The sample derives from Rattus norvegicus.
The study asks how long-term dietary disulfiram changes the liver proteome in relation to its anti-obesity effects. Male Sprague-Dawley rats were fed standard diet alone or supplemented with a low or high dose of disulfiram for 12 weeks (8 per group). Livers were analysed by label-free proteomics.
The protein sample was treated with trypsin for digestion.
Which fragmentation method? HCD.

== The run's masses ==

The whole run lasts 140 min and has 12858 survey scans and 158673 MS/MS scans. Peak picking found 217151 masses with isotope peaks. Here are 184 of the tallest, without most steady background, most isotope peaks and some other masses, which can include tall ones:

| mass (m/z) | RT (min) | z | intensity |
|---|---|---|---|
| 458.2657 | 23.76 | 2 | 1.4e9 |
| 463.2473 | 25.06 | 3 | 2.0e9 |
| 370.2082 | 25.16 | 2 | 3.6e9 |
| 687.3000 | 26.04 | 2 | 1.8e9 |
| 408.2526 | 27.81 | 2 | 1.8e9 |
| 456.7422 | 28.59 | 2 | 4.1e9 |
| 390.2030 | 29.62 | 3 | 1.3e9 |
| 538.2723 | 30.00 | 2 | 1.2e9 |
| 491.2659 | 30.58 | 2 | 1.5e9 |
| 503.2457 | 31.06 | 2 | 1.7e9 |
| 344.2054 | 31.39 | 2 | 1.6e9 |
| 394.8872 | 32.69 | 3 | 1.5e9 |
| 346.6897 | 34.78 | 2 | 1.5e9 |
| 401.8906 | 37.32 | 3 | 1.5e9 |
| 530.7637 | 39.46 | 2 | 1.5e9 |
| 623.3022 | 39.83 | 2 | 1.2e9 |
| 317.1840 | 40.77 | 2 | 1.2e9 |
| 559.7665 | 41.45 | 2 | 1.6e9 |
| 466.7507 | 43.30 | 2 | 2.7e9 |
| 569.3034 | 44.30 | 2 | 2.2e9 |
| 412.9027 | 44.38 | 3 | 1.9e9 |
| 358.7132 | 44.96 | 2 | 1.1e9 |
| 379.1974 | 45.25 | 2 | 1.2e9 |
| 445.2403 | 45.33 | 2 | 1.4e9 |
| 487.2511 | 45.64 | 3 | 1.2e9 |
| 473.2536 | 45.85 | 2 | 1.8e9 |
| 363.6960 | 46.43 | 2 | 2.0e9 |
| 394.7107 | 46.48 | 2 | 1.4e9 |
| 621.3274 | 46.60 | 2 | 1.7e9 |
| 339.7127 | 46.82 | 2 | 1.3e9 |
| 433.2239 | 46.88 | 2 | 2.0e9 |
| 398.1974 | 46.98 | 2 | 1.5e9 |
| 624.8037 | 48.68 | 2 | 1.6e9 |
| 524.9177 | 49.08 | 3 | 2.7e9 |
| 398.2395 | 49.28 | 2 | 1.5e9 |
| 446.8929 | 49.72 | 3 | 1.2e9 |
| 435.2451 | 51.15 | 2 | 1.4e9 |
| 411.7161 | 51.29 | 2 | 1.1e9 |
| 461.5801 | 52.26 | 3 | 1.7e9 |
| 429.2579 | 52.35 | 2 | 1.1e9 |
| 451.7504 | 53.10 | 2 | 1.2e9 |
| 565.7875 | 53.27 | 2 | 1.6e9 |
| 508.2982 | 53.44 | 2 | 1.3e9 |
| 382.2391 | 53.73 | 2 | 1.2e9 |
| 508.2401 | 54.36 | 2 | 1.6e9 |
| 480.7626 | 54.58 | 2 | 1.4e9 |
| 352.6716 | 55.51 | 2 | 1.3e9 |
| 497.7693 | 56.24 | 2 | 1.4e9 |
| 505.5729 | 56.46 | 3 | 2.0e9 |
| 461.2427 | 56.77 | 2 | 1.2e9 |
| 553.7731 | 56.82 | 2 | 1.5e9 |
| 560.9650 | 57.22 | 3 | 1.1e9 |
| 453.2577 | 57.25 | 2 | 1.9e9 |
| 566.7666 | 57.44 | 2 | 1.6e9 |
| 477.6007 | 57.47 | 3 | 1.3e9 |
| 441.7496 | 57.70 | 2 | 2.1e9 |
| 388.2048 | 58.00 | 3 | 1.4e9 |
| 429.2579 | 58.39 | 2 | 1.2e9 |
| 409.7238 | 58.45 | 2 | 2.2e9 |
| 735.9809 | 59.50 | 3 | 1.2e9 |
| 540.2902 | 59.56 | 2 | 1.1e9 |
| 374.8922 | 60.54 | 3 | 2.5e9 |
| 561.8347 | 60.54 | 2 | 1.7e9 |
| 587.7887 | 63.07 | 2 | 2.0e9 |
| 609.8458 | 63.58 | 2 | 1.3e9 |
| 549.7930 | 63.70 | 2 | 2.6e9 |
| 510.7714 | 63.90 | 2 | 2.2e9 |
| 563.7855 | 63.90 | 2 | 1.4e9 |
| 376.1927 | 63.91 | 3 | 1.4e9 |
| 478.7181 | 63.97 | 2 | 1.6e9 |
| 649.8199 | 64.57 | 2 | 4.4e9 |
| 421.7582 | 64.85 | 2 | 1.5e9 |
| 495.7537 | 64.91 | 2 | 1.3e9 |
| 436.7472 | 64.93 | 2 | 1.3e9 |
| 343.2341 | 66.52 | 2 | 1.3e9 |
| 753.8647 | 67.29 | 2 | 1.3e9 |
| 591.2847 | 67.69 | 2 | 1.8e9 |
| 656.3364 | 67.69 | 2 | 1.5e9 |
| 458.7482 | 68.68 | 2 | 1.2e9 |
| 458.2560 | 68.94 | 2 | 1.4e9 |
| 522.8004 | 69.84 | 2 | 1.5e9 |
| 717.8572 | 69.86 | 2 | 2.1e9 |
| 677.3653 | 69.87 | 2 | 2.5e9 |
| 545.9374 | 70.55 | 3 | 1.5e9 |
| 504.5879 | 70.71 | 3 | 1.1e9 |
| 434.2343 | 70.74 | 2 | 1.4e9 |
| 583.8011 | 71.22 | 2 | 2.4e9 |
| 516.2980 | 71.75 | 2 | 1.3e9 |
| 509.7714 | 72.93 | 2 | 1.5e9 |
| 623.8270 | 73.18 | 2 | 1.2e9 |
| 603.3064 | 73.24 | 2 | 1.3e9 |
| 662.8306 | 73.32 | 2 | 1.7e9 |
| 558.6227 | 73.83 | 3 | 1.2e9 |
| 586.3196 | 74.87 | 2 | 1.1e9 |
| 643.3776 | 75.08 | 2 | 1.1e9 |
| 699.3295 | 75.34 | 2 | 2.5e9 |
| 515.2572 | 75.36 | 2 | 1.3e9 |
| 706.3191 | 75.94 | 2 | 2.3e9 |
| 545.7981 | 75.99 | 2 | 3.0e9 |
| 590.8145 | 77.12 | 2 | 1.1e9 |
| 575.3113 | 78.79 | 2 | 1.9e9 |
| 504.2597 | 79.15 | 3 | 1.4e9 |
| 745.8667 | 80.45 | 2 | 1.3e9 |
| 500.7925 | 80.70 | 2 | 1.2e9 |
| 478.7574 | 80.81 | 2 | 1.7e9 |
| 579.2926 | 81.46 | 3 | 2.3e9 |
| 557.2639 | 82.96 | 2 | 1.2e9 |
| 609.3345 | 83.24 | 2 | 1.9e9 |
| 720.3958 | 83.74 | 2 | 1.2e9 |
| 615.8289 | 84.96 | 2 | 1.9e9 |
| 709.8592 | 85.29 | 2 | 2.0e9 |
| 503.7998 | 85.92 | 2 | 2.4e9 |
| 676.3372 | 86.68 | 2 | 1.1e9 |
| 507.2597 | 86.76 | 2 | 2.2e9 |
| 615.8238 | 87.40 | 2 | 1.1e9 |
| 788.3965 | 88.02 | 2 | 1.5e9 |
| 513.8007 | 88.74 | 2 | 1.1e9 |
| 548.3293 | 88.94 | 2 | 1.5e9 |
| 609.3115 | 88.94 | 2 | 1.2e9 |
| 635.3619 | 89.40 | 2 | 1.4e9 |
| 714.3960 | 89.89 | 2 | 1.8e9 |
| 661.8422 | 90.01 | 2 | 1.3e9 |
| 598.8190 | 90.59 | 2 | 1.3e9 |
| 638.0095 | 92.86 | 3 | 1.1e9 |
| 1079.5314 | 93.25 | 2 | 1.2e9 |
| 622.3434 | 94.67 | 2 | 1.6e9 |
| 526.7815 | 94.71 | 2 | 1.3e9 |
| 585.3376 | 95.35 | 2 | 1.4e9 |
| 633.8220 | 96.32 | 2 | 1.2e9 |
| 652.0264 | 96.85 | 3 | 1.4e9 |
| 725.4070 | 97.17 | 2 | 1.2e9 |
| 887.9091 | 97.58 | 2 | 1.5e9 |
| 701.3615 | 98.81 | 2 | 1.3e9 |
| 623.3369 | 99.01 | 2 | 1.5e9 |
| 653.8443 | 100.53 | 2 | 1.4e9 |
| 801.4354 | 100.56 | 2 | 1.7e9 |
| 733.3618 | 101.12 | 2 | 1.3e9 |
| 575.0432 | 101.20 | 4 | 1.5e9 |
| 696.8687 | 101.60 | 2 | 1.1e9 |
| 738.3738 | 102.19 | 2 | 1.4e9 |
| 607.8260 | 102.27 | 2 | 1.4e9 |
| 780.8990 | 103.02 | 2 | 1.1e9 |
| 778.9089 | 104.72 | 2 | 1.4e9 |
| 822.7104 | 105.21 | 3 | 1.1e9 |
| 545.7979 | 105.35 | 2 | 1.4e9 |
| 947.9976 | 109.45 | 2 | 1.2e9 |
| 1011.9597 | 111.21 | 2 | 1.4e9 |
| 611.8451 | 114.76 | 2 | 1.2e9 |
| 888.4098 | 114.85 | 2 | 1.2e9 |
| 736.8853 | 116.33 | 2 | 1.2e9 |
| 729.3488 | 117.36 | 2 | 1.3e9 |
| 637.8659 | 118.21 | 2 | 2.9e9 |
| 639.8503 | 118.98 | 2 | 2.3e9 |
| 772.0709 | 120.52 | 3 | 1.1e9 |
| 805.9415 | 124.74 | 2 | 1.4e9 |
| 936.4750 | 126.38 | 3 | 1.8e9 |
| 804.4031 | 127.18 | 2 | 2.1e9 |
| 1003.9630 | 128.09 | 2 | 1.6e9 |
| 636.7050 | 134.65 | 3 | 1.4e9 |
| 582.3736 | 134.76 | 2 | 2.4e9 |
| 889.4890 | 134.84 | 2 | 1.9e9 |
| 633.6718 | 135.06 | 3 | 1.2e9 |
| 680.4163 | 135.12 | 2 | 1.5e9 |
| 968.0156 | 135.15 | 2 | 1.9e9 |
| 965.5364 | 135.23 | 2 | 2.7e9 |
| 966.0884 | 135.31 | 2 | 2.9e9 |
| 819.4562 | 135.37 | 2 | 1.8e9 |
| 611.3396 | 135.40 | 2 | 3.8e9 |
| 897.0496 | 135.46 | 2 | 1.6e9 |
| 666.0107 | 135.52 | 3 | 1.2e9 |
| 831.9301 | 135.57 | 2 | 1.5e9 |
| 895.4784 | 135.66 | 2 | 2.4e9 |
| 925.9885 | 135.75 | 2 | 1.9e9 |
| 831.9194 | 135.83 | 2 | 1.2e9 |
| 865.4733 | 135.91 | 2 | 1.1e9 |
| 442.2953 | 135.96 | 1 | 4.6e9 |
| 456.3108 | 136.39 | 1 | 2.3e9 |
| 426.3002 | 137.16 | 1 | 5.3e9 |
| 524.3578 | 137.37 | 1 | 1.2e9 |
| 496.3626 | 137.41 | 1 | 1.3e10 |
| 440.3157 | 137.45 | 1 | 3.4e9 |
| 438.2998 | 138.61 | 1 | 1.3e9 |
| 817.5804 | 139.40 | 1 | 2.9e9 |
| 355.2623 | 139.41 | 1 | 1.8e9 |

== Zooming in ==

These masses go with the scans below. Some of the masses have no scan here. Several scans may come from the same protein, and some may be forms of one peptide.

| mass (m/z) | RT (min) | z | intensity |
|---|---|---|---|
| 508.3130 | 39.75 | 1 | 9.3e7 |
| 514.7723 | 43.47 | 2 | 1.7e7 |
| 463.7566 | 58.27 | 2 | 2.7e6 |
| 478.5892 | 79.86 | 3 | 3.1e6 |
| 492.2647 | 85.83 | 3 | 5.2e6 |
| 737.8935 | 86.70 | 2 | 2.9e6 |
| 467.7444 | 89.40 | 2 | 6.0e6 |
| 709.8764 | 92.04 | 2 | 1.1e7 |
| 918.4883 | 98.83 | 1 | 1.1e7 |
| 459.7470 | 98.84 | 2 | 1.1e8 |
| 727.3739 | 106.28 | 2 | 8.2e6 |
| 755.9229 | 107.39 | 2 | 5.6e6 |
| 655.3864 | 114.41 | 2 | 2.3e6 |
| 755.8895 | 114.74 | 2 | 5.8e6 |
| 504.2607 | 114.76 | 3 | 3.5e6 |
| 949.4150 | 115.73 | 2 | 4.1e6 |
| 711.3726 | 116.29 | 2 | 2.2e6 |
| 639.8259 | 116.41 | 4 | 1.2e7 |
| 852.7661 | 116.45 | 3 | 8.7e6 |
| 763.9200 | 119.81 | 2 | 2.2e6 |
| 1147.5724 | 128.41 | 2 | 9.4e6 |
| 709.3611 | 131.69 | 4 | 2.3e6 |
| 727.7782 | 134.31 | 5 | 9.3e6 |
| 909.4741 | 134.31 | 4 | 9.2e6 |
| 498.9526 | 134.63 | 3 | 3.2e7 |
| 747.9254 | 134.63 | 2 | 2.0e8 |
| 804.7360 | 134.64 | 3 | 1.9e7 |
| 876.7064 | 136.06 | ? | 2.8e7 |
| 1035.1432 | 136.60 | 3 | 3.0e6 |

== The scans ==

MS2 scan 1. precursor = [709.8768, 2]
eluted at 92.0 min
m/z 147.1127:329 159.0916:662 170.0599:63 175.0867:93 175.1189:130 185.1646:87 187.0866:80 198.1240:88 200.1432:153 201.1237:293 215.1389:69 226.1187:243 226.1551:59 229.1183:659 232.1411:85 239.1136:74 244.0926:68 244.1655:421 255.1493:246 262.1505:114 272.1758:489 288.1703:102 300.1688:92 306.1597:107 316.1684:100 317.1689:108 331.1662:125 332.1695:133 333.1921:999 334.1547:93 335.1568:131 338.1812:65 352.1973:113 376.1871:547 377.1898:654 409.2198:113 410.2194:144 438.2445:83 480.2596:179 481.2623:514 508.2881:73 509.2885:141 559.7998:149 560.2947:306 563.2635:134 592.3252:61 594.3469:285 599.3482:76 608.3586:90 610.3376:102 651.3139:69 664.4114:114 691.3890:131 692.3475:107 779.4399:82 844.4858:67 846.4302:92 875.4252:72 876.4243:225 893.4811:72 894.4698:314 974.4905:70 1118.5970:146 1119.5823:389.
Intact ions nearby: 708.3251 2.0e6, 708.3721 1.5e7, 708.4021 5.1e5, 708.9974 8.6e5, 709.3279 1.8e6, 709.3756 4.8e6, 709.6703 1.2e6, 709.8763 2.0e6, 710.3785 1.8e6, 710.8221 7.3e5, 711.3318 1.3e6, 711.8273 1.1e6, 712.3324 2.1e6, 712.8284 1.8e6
Top hit: WLPQN[+0.9840]DLLGHPK - low; WLPQN[+0.9840]DILGHPK - low; WIPQN[+0.9840]DLLGHPK - very low
Mass alone cannot separate the I and L versions.
Fragment annotation (top candidate): 147.1127 = y1+, 159.0916 = Imm-W, 226.1551 = y2-H2O+, 244.1655 = y2+, 272.1758 = a2+, 300.1688 = b2+, 438.2445 = y4+, 560.2947 = y10++, 664.4114 = y6+, 779.4399 = y7+, 894.4698 = y8+, 1119.5823 = y10+

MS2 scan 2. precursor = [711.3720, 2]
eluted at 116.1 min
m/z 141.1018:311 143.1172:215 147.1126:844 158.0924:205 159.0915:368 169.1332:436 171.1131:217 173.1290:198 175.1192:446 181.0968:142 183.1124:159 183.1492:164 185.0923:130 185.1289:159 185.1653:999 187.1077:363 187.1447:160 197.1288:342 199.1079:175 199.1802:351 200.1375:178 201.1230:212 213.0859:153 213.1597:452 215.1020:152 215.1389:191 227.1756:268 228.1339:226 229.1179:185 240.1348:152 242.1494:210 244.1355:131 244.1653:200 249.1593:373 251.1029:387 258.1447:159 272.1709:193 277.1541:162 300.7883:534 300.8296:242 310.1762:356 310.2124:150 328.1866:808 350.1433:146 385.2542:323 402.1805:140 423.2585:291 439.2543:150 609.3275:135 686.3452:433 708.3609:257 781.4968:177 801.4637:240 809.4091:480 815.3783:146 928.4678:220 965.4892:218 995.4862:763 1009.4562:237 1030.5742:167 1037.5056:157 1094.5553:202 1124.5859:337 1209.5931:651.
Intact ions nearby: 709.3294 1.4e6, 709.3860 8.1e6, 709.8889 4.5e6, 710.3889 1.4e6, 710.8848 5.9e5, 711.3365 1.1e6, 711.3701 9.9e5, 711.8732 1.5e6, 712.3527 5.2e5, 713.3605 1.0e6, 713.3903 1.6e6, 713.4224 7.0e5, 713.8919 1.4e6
Top hit: LVDVWTYELQR - high
Fragment annotation: 158.0924 = y1-NH3+, 159.0915 = Imm-W, 175.1192 = y1+, 185.1653 = a2+, 213.1597 = b2+, 310.1762 = b3-H2O+, 328.1866 = b3+, 708.3609 = y5+, 809.4091 = y6+, 995.4862 = y7+, 1094.5553 = y8+, 1209.5931 = y9+

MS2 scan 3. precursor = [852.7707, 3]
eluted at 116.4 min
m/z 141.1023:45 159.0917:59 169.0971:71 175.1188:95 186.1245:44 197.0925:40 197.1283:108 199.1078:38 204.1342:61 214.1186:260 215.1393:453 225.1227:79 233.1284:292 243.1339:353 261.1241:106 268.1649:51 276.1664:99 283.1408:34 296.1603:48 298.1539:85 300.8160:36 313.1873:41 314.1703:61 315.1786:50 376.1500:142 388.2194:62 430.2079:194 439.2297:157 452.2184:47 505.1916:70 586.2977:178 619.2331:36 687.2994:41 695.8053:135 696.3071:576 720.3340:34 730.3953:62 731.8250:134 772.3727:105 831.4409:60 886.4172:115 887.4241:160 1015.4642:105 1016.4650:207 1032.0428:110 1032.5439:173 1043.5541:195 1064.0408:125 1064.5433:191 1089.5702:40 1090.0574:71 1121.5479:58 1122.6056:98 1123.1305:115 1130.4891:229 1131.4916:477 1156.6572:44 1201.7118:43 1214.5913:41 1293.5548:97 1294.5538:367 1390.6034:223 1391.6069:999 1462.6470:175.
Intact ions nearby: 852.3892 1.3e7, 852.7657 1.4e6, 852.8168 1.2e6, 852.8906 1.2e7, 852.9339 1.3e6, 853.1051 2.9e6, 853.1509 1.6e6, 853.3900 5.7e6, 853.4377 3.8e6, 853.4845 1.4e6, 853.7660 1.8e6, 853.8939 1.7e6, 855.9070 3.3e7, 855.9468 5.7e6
Top hit: KWDPFYSEILGRPTTLAETM[+15.9949]GK - fairly high
Fragment annotation: 159.0917 = Imm-W, 186.1245 = y2-H2O+, 204.1342 = y2+, 298.1539 = b2-NH3+, 315.1786 = b2+, 388.2194 = y4-CH4SO+, 430.2079 = b3+, 452.2184 = y4+, 1032.0428 = y19-CH4SO++, 1032.5439 = y19-CH4SO++ iso1, 1064.0408 = y19++, 1064.5433 = y10+, 1121.5479 = y20++, 1214.5913 = y21++

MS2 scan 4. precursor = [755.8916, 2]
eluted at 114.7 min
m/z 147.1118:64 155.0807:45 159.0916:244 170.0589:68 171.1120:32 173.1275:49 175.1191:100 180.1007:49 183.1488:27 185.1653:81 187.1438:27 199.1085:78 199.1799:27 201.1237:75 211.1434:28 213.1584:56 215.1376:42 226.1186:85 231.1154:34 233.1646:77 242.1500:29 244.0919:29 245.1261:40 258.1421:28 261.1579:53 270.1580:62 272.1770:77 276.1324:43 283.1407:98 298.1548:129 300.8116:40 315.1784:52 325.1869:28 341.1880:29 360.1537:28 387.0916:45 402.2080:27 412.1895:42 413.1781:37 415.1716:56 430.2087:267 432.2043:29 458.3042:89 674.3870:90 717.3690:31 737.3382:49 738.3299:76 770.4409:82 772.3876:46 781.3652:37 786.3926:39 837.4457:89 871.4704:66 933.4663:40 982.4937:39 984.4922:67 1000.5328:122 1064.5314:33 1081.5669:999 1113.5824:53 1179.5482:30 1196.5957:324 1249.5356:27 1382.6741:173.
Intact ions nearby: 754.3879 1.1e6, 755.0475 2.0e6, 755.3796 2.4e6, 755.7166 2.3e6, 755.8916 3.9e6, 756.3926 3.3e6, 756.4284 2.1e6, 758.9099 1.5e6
Top hit: KWDPFYSEILGR - high
Fragment annotation: 159.0916 = Imm-W, 171.1120 = int(LG), 175.1191 = y1+, 245.1261 = int(PF), 298.1548 = b2-NH3+, 315.1784 = b2+, 360.1537 = int(DPF), 413.1781 = b3-NH3+, 430.2087 = b3+, 458.3042 = y4+, 674.3870 = y6+, 837.4457 = y7+, 1064.5314 = y9-NH3+, 1081.5669 = y9+, 1196.5957 = y10+, 1382.6741 = y11+

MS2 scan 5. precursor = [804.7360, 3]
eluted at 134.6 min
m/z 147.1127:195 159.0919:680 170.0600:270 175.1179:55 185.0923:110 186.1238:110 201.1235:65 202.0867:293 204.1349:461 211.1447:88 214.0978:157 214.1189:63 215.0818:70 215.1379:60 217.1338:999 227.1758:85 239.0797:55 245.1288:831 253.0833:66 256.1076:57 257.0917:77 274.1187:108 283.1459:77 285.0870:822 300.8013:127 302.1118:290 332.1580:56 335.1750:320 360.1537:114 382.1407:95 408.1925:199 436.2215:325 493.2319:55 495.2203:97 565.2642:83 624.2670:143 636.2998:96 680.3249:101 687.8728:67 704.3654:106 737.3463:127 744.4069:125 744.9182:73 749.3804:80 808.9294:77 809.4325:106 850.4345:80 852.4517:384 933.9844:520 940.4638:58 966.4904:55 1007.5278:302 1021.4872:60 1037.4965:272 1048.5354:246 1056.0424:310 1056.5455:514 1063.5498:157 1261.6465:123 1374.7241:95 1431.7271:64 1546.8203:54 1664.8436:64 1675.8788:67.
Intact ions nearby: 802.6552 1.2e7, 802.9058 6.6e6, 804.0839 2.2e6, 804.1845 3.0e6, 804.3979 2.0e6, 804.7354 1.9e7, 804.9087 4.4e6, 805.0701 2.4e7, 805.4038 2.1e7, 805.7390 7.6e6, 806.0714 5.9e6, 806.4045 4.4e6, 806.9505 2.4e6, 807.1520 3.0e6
Top hit: WDPFYSEILGRPTTLAETMGK - high
Fragment annotation: 147.1127 = y1+, 159.0919 = Imm-W, 186.1238 = y2-H2O+, 204.1349 = y2+, 215.1379 = int(TL), 217.1338 = int(PF-CO), 227.1758 = int(IL), 245.1288 = int(PF), 274.1187 = a2+, 302.1118 = b2+, 335.1750 = y3+, 360.1537 = int(DPF), 408.1925 = int(PFY), 436.2215 = y4+, 493.2319 = int(YSEI), 495.2203 = int(PFYS), 565.2642 = y5+, 624.2670 = int(PFYSE), 636.2998 = y6+, 687.8728 = y13++, 704.3654 = y19+++, 737.3463 = int(PFYSEI), 744.4069 = y14++, 749.3804 = y7+, 808.9294 = y15++, 809.4325 = y15++ iso1, 850.4345 = y8+, 852.4517 = y16++, 933.9844 = y17++, 1007.5278 = y18++, 1048.5354 = y10+, 1056.0424 = y19++, 1056.5455 = y19++ iso1, 1261.6465 = y12+, 1374.7241 = y13+

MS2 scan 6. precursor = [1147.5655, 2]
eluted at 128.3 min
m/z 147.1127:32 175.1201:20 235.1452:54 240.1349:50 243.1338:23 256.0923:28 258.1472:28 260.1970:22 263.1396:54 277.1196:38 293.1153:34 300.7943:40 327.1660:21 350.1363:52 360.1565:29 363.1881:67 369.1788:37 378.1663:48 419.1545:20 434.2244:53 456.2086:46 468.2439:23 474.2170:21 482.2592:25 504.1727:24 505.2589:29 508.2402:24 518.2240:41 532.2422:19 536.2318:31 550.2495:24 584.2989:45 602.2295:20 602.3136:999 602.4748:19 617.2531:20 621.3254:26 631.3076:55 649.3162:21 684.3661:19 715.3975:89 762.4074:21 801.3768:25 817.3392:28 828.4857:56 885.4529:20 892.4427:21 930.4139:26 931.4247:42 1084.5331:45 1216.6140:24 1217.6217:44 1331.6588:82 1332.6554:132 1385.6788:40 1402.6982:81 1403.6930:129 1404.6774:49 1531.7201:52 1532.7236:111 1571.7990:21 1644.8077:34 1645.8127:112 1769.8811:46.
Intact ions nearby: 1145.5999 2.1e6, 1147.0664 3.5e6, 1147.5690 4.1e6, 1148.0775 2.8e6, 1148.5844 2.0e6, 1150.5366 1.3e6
Top hit: FETFPTSVSKDELENYFIK - fairly high
Fragment annotation: 147.1127 = y1+, 260.1970 = y2+, 277.1196 = b2+, 360.1565 = b3-H2O+, 378.1663 = b3+, 684.3661 = y5+, 885.4529 = y15++, 1385.6788 = y11+, 1571.7990 = y13+, 1769.8811 = y15+
Likely co-fragmented peptide: VYEGSILEADC[+57.0215]DILIPAASEK [z=2] - 263.1396 = b2+, 363.1881 = y3+, 434.2244 = y4+, 505.2589 = y5+, 536.2318 = b5+, 602.3136 = y6+, 649.3162 = b6+, 715.3975 = y7+, 762.4074 = b7+, 828.4857 = y8+, 1331.6588 = y12+, 1644.8077 = y15+

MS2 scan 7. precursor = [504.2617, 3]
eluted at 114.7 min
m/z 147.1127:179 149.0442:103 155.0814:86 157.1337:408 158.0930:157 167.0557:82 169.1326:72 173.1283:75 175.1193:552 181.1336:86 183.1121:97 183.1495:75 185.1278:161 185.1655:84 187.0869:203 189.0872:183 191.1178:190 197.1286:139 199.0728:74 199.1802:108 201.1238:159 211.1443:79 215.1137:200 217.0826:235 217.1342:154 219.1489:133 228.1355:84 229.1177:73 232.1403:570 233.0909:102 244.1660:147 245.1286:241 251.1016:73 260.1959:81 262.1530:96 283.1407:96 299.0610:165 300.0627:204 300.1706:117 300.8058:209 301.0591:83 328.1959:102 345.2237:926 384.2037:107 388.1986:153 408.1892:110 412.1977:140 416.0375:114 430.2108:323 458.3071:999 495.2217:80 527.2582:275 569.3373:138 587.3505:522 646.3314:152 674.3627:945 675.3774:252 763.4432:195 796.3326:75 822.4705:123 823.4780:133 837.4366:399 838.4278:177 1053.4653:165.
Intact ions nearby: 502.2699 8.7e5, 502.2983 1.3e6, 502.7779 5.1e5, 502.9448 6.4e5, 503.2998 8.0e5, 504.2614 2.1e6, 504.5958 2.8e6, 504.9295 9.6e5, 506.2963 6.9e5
Same neutral mass as scan 4, at another charge and at about the same time. Shared peaks include that scan's b3+, y1+, y4+ and y7+.
Top hit: KWDPFYSEILGR - high
Fragment annotation: 158.0930 = b2++, 175.1193 = y1+, 189.0872 = int(SE-CO), 199.0728 = int(SE-H2O), 215.1137 = y2-NH3+, 217.0826 = int(SE), 217.1342 = int(PF-CO), 232.1403 = y2+, 233.0909 = int(YS-H2O), 245.1286 = int(PF), 251.1016 = int(YS), 328.1959 = y3-NH3+, 345.2237 = y3+, 408.1892 = int(PFY), 412.1977 = b3-H2O+, 430.2108 = b3+, 458.3071 = y4+, 495.2217 = int(PFYS), 527.2582 = b4+, 569.3373 = y5-H2O+, 587.3505 = y5+, 837.4366 = y7+, 1053.4653 = b8+

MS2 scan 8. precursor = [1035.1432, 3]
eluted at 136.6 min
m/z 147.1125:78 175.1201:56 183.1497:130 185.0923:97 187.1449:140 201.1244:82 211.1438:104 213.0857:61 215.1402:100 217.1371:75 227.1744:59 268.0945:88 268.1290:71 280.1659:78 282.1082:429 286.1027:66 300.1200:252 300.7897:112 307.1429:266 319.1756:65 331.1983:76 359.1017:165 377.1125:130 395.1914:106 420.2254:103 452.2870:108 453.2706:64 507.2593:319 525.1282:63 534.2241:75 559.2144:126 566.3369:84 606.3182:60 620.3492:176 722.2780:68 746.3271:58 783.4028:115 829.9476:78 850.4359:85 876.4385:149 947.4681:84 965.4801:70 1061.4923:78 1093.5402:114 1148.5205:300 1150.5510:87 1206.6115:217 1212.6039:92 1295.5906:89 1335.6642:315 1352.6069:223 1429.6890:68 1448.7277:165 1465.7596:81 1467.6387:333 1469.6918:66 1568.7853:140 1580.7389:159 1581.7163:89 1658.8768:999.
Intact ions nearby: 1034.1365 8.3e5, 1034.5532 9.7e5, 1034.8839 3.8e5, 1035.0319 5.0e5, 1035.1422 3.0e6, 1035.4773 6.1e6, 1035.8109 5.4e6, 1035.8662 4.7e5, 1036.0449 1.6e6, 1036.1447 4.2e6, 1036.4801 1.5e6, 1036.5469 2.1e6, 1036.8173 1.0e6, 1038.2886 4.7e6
Top hit: DTC[+57.0215]LSYSPLLQNMIDGFSDYYLSLC[+57.0215]K - high
Fragment annotation: 147.1125 = y1+, 307.1429 = y2+, 359.1017 = b3-H2O+, 377.1125 = b3+, 420.2254 = y3+, 452.2870 = int(PLLQ), 507.2593 = y4+, 559.2144 = b5-H2O+, 620.3492 = y5+, 722.2780 = b6-H2O+, 783.4028 = y6+, 1061.4923 = y8+, 1148.5205 = y9+, 1150.5510 = b10+, 1295.5906 = y10+, 1352.6069 = y11+, 1467.6387 = y12+, 1580.7389 = y13+

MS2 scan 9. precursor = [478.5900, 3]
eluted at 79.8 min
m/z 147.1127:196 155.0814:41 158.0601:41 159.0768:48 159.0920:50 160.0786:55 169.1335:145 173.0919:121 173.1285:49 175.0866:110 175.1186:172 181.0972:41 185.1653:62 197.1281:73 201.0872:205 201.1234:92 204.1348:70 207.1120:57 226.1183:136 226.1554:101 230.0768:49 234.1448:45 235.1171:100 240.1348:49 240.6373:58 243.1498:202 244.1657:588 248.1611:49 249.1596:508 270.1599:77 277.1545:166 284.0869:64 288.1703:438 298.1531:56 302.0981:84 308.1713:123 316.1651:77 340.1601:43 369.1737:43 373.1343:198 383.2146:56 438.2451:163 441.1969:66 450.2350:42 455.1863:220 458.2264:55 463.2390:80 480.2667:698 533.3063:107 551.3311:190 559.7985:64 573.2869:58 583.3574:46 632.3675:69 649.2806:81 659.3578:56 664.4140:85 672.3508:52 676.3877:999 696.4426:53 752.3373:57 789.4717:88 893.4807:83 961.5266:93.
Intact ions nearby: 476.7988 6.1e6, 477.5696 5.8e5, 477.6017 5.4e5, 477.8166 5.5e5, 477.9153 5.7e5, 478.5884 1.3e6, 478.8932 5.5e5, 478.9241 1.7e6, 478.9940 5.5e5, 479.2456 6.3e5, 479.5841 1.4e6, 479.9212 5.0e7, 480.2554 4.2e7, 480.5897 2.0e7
Top hit: W[+15.9949]LPQNDLLGHPK - very low; W[+15.9949]LPQNDILGHPK - very low; W[+15.9949]IPQNDLLGHPK - very low
Mass alone cannot separate the I and L versions.
Fragment annotation (top candidate): 147.1127 = y1+, 159.0920 = Imm-W, 175.0866 = a1+, 226.1554 = y2-H2O+, 244.1657 = y2+, 288.1703 = a2+, 298.1531 = b2-H2O+, 308.1713 = int(LGH), 316.1651 = b2+, 340.1601 = int(PQN), 438.2451 = y4+, 455.1863 = int(PQND), 551.3311 = y5+, 559.7985 = y10++, 664.4140 = y6+, 752.3373 = b6-H2O+, 893.4807 = y8+

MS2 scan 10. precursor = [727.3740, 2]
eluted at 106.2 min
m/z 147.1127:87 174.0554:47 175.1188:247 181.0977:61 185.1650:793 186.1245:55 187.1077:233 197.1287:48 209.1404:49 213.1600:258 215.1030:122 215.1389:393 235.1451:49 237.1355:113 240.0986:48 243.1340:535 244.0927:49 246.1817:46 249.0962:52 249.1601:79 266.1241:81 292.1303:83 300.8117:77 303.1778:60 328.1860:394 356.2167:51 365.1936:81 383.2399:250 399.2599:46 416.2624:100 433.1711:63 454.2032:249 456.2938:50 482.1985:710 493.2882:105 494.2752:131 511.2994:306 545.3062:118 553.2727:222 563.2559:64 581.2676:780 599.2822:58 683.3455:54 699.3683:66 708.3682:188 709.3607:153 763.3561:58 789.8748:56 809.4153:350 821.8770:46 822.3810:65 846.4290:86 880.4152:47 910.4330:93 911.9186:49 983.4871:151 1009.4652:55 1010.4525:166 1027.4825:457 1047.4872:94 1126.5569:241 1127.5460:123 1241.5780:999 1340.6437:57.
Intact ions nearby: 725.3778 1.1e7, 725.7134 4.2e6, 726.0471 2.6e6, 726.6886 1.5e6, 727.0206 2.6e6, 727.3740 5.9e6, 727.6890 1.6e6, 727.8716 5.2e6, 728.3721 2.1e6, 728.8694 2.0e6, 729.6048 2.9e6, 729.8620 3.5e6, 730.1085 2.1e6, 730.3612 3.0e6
Against scan 2, the neutral mass is about 32.00 Da heavier. Recurring here: that scan's b2+, b3+, y1+, y5+ and y6+. Moved by the same mass: scan 2's y7+ to 1027.4825, y8+ to 1126.5569, y9+ to 1241.5780.
Top hit: LVDVW[+31.9898]TYELQR - fairly high
Fragment annotation: 175.1188 = y1+, 185.1650 = a2+, 187.1077 = int(VD-CO), 213.1600 = b2+, 215.1030 = int(VD), 215.1389 = int(EL-CO), 243.1340 = int(EL), 303.1778 = y2+, 328.1860 = b3+, 416.2624 = y3+, 433.1711 = int(DVW[+31.9898]), 545.3062 = y4+, 708.3682 = y5+, 809.4153 = y6+, 1009.4652 = y7-H2O+, 1010.4525 = y7-NH3+, 1027.4825 = y7+, 1126.5569 = y8+, 1241.5780 = y9+, 1340.6437 = y10+

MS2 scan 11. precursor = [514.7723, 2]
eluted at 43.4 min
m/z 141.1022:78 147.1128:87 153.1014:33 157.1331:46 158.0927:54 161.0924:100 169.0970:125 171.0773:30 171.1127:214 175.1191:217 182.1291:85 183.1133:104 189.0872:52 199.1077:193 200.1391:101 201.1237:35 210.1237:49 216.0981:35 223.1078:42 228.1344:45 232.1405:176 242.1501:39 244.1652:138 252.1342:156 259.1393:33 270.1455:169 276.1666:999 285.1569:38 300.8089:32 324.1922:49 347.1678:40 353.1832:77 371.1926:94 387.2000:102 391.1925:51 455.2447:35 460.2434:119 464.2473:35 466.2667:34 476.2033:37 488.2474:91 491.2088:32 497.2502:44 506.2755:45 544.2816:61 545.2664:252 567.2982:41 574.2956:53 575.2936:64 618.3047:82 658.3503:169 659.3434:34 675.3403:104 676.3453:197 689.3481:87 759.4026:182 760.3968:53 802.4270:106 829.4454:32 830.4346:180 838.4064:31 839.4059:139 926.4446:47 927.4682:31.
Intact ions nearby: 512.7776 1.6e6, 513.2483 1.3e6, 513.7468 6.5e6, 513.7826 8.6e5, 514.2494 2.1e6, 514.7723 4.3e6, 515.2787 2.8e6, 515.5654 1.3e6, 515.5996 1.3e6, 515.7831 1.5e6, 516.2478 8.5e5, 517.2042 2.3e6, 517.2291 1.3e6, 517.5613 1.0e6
Top hit: TPATLGPN[+0.9840]TR - high
Fragment annotation: 141.1022 = int(PA-CO), 158.0927 = y1-NH3+, 169.0970 = int(PA), 171.1127 = a2+, 175.1191 = y1+, 199.1077 = b2+, 242.1501 = a3+, 252.1342 = b3-H2O+, 259.1393 = y2-NH3+, 270.1455 = b3+, 276.1666 = y2+, 353.1832 = b4-H2O+, 371.1926 = b4+, 391.1925 = y3+, 455.2447 = y9-H2O++, 464.2473 = y9++, 466.2667 = b5-H2O+, 488.2474 = y4+, 545.2664 = y5+, 658.3503 = y6+, 759.4026 = y7+, 830.4346 = y8+

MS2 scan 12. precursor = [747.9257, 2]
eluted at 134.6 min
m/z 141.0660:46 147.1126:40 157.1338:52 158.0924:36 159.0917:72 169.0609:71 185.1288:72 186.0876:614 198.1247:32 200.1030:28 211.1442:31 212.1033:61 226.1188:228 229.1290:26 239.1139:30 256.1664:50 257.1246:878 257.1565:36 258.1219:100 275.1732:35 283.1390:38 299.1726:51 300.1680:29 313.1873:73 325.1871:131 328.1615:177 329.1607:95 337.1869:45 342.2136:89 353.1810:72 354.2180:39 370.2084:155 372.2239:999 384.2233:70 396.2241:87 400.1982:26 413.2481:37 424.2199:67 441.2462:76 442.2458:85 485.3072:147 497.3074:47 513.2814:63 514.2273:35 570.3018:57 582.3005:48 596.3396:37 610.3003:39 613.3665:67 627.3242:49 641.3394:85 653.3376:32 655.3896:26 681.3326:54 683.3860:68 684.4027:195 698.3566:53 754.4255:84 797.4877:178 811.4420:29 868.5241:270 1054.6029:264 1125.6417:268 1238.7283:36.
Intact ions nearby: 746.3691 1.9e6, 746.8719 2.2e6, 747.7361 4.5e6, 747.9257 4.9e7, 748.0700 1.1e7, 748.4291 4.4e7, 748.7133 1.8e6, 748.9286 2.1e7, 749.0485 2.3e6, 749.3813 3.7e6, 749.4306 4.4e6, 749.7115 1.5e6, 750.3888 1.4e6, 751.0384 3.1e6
Top hit: ANAIAWALAQIPQK - high
Fragment annotation: 147.1126 = y1+, 157.1338 = int(AI-CO), 158.0924 = a2+, 159.0917 = Imm-W, 169.0609 = b2-NH3+, 185.1288 = int(AI), 186.0876 = b2+, 198.1247 = int(PQ-CO), 200.1030 = int(AQ), 211.1442 = int(IP), 226.1188 = int(PQ), 229.1290 = a3+, 239.1139 = b3-H2O+, 256.1664 = int(AIA), 257.1246 = b3+, 258.1219 = int(AW), 275.1732 = y2+, 299.1726 = int(NAI), 313.1873 = int(LAQ), 329.1607 = int(AWA), 342.2136 = a4+, 353.1810 = b4-NH3+, 370.2084 = b4+, 372.2239 = y3+, 384.2233 = int(ALAQ), 413.2481 = a5+, 424.2199 = b5-NH3+, 441.2462 = b5+, 442.2458 = int(AIAW), 485.3072 = y4+, 596.3396 = y5-NH3+, 610.3003 = b6-NH3+, 613.3665 = y5+, 627.3242 = b6+, 655.3896 = y12++, 681.3326 = b7-NH3+, 684.4027 = y6+, 698.3566 = b7+, 797.4877 = y7+, 811.4420 = b8+, 868.5241 = y8+, 1054.6029 = y9+, 1125.6417 = y10+, 1238.7283 = y11+

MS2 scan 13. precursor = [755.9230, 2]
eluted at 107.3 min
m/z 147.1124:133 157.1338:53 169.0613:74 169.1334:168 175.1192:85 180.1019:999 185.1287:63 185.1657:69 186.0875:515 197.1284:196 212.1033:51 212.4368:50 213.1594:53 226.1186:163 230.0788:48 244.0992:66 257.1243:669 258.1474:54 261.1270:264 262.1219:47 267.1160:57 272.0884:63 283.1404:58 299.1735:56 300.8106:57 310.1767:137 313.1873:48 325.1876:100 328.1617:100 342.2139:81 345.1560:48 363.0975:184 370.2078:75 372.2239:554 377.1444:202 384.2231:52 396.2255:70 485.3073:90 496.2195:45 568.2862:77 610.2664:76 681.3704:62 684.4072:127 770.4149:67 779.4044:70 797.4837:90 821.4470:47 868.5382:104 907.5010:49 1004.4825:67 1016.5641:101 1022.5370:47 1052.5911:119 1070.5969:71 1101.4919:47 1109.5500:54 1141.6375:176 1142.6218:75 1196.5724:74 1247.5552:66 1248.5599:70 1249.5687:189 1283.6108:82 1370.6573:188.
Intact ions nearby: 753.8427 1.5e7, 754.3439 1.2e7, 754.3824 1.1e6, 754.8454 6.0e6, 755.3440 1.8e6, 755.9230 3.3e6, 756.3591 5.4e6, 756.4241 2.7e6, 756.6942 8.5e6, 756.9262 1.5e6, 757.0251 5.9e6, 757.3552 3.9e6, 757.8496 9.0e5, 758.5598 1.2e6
Compared with scan 12, the neutral mass is about 15.99 Da heavier. Shared peaks include that scan's b2+, b3+, b4+, y1+, y3+, y4+, y6+ and y7+. Moved by the same mass: scan 12's y9+ to 1070.5969, y10+ to 1141.6375.
Top hit: ANAIAW[+15.9949]ALAQIPQK - medium
Fragment annotation: 147.1124 = y1+, 169.0613 = b2-NH3+, 186.0875 = b2+, 257.1243 = b3+, 258.1474 = y2-NH3+, 299.1735 = int(NAI), 313.1873 = int(LAQ), 342.2139 = a4+, 345.1560 = int(AW[+15.9949]A), 370.2078 = b4+, 372.2239 = y3+, 384.2231 = int(ALAQ), 485.3073 = y4+, 684.4072 = y6+, 797.4837 = y7+, 1070.5969 = y9+, 1141.6375 = y10+

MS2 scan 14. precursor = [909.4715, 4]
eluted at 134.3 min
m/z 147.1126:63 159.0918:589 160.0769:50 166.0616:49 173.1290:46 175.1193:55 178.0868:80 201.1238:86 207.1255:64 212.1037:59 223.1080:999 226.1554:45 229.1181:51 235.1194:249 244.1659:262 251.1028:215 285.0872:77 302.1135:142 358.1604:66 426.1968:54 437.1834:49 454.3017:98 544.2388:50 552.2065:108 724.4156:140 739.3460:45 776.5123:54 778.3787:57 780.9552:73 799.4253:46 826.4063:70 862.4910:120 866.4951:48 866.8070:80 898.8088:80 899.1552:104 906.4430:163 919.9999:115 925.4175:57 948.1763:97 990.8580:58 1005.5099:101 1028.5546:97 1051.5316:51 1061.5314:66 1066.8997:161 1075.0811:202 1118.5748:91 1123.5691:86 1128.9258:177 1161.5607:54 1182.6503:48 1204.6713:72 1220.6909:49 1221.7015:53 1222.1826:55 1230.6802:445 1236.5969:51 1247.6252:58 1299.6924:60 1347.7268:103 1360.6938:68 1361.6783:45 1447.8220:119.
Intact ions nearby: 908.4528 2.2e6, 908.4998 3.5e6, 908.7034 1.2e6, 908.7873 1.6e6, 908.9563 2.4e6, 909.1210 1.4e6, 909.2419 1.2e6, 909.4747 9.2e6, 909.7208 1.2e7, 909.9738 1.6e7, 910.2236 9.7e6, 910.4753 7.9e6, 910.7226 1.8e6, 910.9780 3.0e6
Top hit: SYWDLEFPHPTLPNVDYIGGLQC[+57.0215]RPPKPLPK - high
Fragment annotation: 147.1126 = y1+, 159.0918 = Imm-W, 201.1238 = int(DL-CO), 207.1255 = int(PH-CO), 212.1037 = int(PN), 223.1080 = a2+, 226.1554 = y2-H2O+, 229.1181 = int(DL), 235.1194 = int(PH), 244.1659 = y2+, 251.1028 = b2+, 302.1135 = int(WD), 358.1604 = int(DLE), 426.1968 = int(PNVD), 437.1834 = b3+, 454.3017 = y4+, 544.2388 = int(WDLE), 552.2065 = b4+, 724.4156 = y13++, 776.5123 = y7+, 780.9552 = y14++, 862.4910 = y15++, 919.9999 = y16++, 990.8580 = y26+++, 1028.5546 = y27+++, 1066.8997 = y28+++, 1075.0811 = y19++, 1128.9258 = y29+++, 1220.6909 = y10+, 1221.7015 = y10+ iso1, 1230.6802 = y22++, 1347.7268 = y24++, 1447.8220 = y13+

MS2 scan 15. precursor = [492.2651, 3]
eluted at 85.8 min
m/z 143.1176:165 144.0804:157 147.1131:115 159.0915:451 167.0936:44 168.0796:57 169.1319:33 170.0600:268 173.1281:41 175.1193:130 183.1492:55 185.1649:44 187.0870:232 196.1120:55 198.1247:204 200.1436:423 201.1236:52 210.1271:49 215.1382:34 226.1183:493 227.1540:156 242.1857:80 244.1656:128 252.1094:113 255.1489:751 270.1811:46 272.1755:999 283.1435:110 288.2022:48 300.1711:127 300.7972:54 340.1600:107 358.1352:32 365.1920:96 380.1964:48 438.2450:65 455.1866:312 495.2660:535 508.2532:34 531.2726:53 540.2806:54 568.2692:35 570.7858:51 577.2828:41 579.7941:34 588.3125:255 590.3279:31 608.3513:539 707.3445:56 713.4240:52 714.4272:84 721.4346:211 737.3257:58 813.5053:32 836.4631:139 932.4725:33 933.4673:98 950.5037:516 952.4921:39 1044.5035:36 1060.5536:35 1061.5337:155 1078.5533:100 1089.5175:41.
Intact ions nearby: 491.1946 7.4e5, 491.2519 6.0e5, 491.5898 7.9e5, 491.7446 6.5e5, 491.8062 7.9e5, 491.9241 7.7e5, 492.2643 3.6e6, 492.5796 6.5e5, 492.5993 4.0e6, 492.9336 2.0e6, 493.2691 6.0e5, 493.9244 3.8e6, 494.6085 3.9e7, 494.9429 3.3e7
Top hit: WLPQNDLLGH[+57.0215]PK - low; WLPQNDILGH[+57.0215]PK - low; WIPQNDLLGH[+57.0215]PK - very low
Mass alone cannot separate the I and L versions.
Fragment annotation (top candidate): 147.1131 = y1+, 159.0915 = Imm-W, 198.1247 = int(PQ-CO), 226.1183 = int(PQ), 244.1656 = y2+, 252.1094 = int(GH[+57.0215]), 272.1755 = a2+, 300.1711 = b2+, 340.1600 = int(PQN), 358.1352 = int(QND), 365.1920 = int(LGH[+57.0215]), 438.2450 = y3+, 455.1866 = int(PQND), 495.2660 = y4+, 508.2532 = b4-NH3+, 531.2726 = y9-NH3++, 568.2692 = int(PQNDL), 579.7941 = y10-NH3++, 588.3125 = y10++, 608.3513 = y5+, 721.4346 = y6+, 737.3257 = b6-NH3+, 836.4631 = y7+, 950.5037 = y8+, 1060.5536 = y9-H2O+, 1061.5337 = y9-NH3+, 1078.5533 = y9+

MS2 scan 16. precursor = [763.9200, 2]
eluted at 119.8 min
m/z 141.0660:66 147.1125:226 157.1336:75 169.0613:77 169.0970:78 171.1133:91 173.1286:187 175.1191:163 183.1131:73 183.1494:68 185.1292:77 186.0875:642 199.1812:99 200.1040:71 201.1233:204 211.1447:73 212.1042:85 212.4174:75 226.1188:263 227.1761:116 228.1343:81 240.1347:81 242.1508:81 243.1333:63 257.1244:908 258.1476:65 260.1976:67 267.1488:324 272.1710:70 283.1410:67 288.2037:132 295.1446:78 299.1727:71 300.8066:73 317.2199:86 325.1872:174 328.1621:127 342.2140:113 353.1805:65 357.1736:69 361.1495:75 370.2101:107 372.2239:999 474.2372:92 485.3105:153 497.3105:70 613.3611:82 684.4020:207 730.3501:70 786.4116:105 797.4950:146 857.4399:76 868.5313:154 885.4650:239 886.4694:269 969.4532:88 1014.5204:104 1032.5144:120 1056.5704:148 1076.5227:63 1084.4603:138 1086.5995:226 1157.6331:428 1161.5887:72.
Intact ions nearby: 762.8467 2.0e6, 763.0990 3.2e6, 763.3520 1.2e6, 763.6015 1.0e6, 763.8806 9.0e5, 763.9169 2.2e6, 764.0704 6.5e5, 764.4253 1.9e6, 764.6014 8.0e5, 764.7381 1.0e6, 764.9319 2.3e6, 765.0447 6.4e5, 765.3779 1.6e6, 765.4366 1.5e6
Compared with scan 12, this peptide measures about 31.99 Da heavier. Shared peaks include that scan's b4+, y1+, y3+, y4+, y5+, y6+, y7+ and y8+. Moved by the same mass: scan 12's b7+ to 730.3501, y9+ to 1086.5995, y10+ to 1157.6331.
Top hit: ANAIAW[+31.9898]ALAQIPQK - fairly high
Fragment annotation: 147.1125 = y1+, 157.1336 = int(AI-CO), 169.0613 = b2-NH3+, 183.1494 = int(IP-CO), 185.1292 = int(AI), 186.0875 = b2+, 200.1040 = int(AQ), 211.1447 = int(IP), 226.1188 = int(PQ), 242.1508 = int(QI), 257.1244 = b3+, 258.1476 = y2-NH3+, 299.1727 = int(NAI), 342.2140 = a4+, 353.1805 = b4-NH3+, 361.1495 = int(AW[+31.9898]A), 370.2101 = b4+, 372.2239 = y3+, 474.2372 = int(AIAW[+31.9898]), 485.3105 = y4+, 613.3611 = y5+, 684.4020 = y6+, 730.3501 = b7+, 797.4950 = y7+, 868.5313 = y8+, 1086.5995 = y9+, 1157.6331 = y10+

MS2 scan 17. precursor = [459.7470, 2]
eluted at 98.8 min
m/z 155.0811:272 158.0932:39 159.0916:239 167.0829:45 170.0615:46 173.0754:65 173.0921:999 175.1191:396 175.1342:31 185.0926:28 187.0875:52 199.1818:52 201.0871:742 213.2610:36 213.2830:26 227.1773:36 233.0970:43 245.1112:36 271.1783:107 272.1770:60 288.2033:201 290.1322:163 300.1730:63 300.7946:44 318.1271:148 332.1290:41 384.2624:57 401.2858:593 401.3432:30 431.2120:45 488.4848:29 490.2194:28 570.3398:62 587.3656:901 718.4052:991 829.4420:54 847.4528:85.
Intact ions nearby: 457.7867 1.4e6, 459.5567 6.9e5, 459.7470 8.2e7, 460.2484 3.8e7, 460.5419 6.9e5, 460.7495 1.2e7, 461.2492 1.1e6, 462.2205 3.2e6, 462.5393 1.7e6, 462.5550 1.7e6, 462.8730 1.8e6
Top hit: AEMWLIR - high
Fragment annotation: 158.0932 = y1-NH3+, 159.0916 = Imm-W, 173.0921 = a2+, 175.1191 = y1+, 199.1818 = int(LI-CO), 201.0871 = b2+, 227.1773 = int(LI), 271.1783 = y2-NH3+, 272.1770 = int(WL-CO), 288.2033 = y2+, 290.1322 = int(MW-CO), 300.1730 = int(WL), 318.1271 = int(MW), 332.1290 = b3+, 384.2624 = y3-NH3+, 401.2858 = y3+, 431.2120 = int(MWL), 570.3398 = y4-NH3+, 587.3656 = y4+, 718.4052 = y5+, 829.4420 = y6-H2O+, 847.4528 = y6+

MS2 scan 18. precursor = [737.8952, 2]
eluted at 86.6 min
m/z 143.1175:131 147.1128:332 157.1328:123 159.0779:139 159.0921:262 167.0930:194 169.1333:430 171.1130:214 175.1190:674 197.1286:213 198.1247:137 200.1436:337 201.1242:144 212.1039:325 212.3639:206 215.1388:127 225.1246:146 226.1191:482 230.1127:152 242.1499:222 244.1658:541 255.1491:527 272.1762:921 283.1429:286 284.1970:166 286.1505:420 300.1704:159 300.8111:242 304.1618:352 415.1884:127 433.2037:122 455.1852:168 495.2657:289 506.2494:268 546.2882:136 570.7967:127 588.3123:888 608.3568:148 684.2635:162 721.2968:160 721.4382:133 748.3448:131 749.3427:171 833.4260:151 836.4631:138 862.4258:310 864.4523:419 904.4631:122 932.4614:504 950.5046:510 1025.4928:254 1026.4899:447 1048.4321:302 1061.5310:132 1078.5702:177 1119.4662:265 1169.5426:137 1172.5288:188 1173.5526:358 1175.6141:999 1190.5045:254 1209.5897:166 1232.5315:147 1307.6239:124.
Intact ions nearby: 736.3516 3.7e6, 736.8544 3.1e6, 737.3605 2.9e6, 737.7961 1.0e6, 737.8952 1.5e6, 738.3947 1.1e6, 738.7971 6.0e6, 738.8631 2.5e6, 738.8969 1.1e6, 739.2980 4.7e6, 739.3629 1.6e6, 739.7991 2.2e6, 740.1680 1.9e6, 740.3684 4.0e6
Top hit: WLPQNDLLGH[+57.0215]PK - very low; WLPQNDILGH[+57.0215]PK - very low; WIPQNDLLGH[+57.0215]PK - very low
Mass alone cannot separate the I and L versions.
Fragment annotation (top candidate): 147.1128 = y1+, 159.0921 = Imm-W, 244.1658 = y2+, 272.1762 = a2+, 284.1970 = int(LLG), 300.1704 = b2+, 455.1852 = int(PQND), 495.2657 = y4+, 588.3123 = y10++, 608.3568 = y5+, 721.4382 = y6+, 836.4631 = y7+, 950.5046 = y8+, 1061.5310 = y9-NH3+, 1078.5702 = y9+, 1175.6141 = y10+

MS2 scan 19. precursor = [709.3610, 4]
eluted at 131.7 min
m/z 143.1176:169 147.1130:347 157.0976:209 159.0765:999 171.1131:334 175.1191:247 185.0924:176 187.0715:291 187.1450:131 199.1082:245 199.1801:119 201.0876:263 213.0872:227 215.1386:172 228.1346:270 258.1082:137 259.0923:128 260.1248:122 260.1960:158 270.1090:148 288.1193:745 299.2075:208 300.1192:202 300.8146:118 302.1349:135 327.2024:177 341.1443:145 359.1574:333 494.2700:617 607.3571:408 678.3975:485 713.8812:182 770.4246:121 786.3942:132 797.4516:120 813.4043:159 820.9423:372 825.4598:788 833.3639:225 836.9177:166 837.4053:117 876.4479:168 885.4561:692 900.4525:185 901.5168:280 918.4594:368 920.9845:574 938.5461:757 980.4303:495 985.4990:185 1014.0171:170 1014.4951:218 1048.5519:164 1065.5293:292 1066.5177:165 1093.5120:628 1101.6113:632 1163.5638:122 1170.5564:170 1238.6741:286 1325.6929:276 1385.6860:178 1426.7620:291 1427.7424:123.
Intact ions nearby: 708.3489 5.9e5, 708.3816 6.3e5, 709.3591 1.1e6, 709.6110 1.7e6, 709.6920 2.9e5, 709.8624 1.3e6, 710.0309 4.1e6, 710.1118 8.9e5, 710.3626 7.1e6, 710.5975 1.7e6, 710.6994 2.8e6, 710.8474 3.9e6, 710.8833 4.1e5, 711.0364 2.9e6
Against scan 6, this peptide measures about 540.30 Da heavier. Recurring here: that scan's y1+, y2+, y11+ and y15++. Moved by the same mass: scan 6's b3+ to 918.4594 (b8+ here).
Top hit: SPDLKFETFPTSVSKDELENYFIK - fairly high
Fragment annotation: 147.1130 = y1+, 157.0976 = a2+, 185.0924 = b2+, 260.1960 = y2+, 300.1192 = b3+, 786.3942 = y13++, 813.4043 = y6+, 836.9177 = y14++, 876.4479 = y15-H2O++, 885.4561 = y15++, 900.4525 = b8-H2O+, 918.4594 = b8+, 1065.5293 = b9+, 1170.5564 = y9+, 1325.6929 = y22++, 1385.6860 = y11+
Likely co-fragmented peptide: TGEAETITSHYLFALGVYR [z=3] - 159.0765 = b2+, 175.1191 = y1+, 288.1193 = b3+, 359.1574 = b4+, 494.2700 = y4+, 607.3571 = y5+, 678.3975 = y6+, 825.4598 = y7+, 938.5461 = y8+, 1101.6113 = y9+, 1238.6741 = y10+

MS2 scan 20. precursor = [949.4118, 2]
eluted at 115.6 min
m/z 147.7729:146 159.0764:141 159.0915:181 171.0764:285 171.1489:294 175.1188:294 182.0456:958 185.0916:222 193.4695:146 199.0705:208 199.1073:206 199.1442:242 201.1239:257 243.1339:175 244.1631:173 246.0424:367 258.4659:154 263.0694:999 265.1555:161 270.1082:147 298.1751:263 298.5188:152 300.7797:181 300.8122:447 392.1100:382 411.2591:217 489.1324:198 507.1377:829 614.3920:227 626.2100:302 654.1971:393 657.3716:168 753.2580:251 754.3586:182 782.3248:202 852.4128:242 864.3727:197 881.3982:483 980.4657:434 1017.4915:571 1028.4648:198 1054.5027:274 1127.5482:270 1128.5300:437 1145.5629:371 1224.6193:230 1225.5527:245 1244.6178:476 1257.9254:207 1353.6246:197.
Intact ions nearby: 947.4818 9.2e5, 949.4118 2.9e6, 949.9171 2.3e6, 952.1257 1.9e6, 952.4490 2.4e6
Top hit: DM[+15.9949]EDFVQSSGEHGVVVF - fairly high
Fragment annotation: 199.0705 = b2-CH4SO+, 263.0694 = b2+, 265.1555 = y2+, 392.1100 = b3+, 489.1324 = b4-H2O+, 507.1377 = b4+, 626.2100 = a5+, 654.1971 = b5+, 657.3716 = y6+, 1017.4915 = y10+, 1127.5482 = y11-H2O+, 1128.5300 = y11-NH3+, 1145.5629 = y11+, 1244.6178 = y12+

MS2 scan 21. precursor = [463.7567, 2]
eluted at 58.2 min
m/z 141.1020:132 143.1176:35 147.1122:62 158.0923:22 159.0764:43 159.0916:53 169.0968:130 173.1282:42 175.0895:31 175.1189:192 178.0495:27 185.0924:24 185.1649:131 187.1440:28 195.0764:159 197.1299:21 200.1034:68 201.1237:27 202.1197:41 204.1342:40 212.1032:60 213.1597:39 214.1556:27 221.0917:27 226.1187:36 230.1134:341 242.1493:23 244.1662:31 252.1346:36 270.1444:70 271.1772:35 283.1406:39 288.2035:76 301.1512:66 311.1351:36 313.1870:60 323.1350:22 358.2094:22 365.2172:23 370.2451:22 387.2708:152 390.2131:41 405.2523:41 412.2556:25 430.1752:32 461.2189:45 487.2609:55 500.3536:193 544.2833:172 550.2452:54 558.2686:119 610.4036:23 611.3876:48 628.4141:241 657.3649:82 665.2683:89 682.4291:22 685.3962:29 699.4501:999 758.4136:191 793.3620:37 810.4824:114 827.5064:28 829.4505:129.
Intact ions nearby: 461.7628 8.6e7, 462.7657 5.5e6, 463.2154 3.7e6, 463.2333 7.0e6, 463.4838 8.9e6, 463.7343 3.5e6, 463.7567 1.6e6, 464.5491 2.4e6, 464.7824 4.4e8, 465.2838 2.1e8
Top hit: PATLGPNTR - high
Fragment annotation: 141.1020 = a2+, 158.0923 = y1-NH3+, 169.0968 = b2+, 175.1189 = y1+, 242.1493 = a3+, 252.1346 = b3-H2O+, 270.1444 = b3+, 365.2172 = b4-H2O+, 390.2131 = y3+, 487.2609 = y4+, 544.2833 = y5+, 657.3649 = y6+, 758.4136 = y7+, 829.4505 = y8+

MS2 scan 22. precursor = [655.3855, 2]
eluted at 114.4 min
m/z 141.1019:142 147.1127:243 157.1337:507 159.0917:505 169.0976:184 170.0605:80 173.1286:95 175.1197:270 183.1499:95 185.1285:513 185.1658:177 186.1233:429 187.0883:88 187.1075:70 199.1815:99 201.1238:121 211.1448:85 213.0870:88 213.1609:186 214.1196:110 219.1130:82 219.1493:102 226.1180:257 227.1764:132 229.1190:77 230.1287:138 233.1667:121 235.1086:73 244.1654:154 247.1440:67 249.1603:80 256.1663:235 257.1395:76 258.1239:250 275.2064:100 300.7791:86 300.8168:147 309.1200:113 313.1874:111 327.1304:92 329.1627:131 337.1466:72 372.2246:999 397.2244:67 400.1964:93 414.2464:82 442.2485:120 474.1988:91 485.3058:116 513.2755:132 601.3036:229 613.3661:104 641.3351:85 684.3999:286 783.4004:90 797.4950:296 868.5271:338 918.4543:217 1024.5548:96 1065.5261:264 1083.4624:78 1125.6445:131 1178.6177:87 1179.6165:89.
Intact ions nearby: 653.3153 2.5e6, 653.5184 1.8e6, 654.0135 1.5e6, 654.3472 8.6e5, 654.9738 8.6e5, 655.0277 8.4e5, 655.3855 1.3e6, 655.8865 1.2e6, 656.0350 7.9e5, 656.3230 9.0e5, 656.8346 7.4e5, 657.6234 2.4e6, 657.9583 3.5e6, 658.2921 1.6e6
Against scan 12, the neutral mass is about 185.08 Da lighter. The peaks in common include scan 12's y1+, y3+, y4+, y5+, y6+, y7+, y8+ and y10+. Moved by the same mass: scan 12's b4+ to 185.1285 (b2+ here), b5+ to 256.1663 (b3+ here), b6+ to 442.2485 (b4+ here), b7+ to 513.2755 (b5+ here).
Top hit: AIAWALAQIPQK - high
Fragment annotation: 147.1127 = y1+, 157.1337 = a2+, 159.0917 = Imm-W, 183.1499 = int(IP-CO), 185.1285 = b2+, 211.1448 = int(IP), 226.1180 = int(PQ), 230.1287 = int(AW-CO), 256.1663 = b3+, 258.1239 = int(AW), 313.1874 = int(LAQ), 329.1627 = int(AWA), 372.2246 = y3+, 442.2485 = b4+, 485.3058 = y4+, 513.2755 = b5+, 613.3661 = y5+, 684.3999 = y6+, 797.4950 = y7+, 868.5271 = y8+, 1125.6445 = y10+

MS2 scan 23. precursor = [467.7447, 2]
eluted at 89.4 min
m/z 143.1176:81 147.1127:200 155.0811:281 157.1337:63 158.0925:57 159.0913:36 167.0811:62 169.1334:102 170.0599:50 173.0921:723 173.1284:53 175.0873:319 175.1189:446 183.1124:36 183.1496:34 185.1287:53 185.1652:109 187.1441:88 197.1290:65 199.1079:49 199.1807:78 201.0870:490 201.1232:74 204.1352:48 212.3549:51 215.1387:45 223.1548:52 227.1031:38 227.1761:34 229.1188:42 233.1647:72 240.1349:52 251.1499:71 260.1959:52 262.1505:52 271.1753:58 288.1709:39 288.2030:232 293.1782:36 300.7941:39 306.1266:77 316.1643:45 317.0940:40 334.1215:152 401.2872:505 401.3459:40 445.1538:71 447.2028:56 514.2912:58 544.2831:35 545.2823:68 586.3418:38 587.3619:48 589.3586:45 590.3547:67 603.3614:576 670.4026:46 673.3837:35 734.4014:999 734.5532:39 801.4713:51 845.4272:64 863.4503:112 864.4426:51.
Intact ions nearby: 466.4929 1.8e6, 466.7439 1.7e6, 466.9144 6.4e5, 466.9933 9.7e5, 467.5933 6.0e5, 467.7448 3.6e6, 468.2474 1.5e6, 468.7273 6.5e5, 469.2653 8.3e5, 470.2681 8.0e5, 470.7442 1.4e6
Relative to scan 17, the neutral mass is about 16.00 Da heavier. The peaks in common include that scan's b2+, y1+, y2+, y3+ and y4+. Moved by the same mass: that scan's y5+ to 734.4014, y6+ to 863.4503.
Top hit: AEM[+15.9949]WLIR - medium; AEMW[+15.9949]LIR - very low
The peaks do not settle the modification site.
Fragment annotation (top candidate): 158.0925 = y1-NH3+, 159.0913 = Imm-W, 173.0921 = a2+, 175.1189 = y1+, 199.1807 = int(LI-CO), 201.0870 = b2+, 227.1761 = int(LI), 271.1753 = y2-NH3+, 288.2030 = y2+, 306.1266 = int(M[+15.9949]W-CO), 334.1215 = int(M[+15.9949]W), 401.2872 = y3+, 447.2028 = int(M[+15.9949]WL), 587.3619 = y4+, 670.4026 = y5-CH4SO+, 734.4014 = y5+, 845.4272 = y6-H2O+, 863.4503 = y6+

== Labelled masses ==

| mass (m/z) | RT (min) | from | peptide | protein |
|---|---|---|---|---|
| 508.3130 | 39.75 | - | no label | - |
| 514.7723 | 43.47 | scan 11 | TPATLGPN[+0.9840]TR | Ugt2b17 (or a close relative) |
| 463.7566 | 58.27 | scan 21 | PATLGPNTR | Ugt2b17 (or a close relative) |
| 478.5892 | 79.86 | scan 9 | W[+15.9949]LPQNDLLGHPK (only a guess) | Ugt2b17 (or a close relative), if the peptide is right |
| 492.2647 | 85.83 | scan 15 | WLPQNDLLGH[+57.0215]PK (I or L uncertain) | Ugt2b17 (or a close relative) |
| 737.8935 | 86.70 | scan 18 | WLPQNDLLGH[+57.0215]PK (only a guess) | Ugt2b17 (or a close relative), if the peptide is right |
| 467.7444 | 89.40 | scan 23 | AEM[+15.9949]WLIR (site uncertain) | Ugt2b17 (or a close relative) |
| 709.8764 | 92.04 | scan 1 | WLPQN[+0.9840]DLLGHPK (I or L uncertain) | Ugt2b17 (or a close relative) |
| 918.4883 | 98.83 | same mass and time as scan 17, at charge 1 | AEMWLIR | Ugt2b17 (or a close relative) |
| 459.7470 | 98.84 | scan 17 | AEMWLIR | Ugt2b17 (or a close relative) |
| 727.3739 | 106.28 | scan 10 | LVDVW[+31.9898]TYELQR | Ugt2b17 |
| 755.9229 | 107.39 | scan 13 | ANAIAW[+15.9949]ALAQIPQK (uncertain) | Ugt2b17 (or a close relative), if the peptide is right |
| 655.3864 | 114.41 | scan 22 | AIAWALAQIPQK | Ugt2b17 (or a close relative) |
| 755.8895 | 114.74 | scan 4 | KWDPFYSEILGR | Ugt2b17 |
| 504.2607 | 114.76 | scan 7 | KWDPFYSEILGR | Ugt2b17 |
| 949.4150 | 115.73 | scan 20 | DM[+15.9949]EDFVQSSGEHGVVVF | Ugt2b17 |
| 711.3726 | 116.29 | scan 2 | LVDVWTYELQR | Ugt2b17 |
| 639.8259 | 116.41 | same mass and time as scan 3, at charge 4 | KWDPFYSEILGRPTTLAETM[+15.9949]GK | Ugt2b17 |
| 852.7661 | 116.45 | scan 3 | KWDPFYSEILGRPTTLAETM[+15.9949]GK | Ugt2b17 |
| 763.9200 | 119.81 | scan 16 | ANAIAW[+31.9898]ALAQIPQK | Ugt2b17 (or a close relative) |
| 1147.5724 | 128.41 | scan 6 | FETFPTSVSKDELENYFIK | Ugt2b17 |
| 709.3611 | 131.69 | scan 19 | SPDLKFETFPTSVSKDELENYFIK | Ugt2b17 |
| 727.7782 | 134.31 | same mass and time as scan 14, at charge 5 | SYWDLEFPHPTLPNVDYIGGLQC[+57.0215]RPPKPLPK | Ugt2b17 |
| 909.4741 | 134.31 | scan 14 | SYWDLEFPHPTLPNVDYIGGLQC[+57.0215]RPPKPLPK | Ugt2b17 |
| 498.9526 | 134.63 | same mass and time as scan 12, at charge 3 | ANAIAWALAQIPQK | Ugt2b17 (or a close relative) |
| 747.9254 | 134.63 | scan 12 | ANAIAWALAQIPQK | Ugt2b17 (or a close relative) |
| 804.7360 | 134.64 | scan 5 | WDPFYSEILGRPTTLAETMGK | Ugt2b17 |
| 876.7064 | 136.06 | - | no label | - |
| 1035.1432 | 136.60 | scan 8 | DTC[+57.0215]LSYSPLLQNMIDGFSDYYLSLC[+57.0215]K | Ugt2b17 |

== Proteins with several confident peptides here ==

- Scans 1, 2, 3, 4, 5, 6, 7, 8, 10, 11, 12, 14, 15, 16, 17, 19, 20, 21, 22 and 23: 15 peptides of UDP-glucuronosyltransferase 2B17 (Ugt2b17, P08542). These scans cover residues 69-129, 232-308, 322-335, 344-353 and 357-368 of its 530 residues. 6 of the peptides could also come from a close relative. Scans 9, 13 and 18 may belong here too.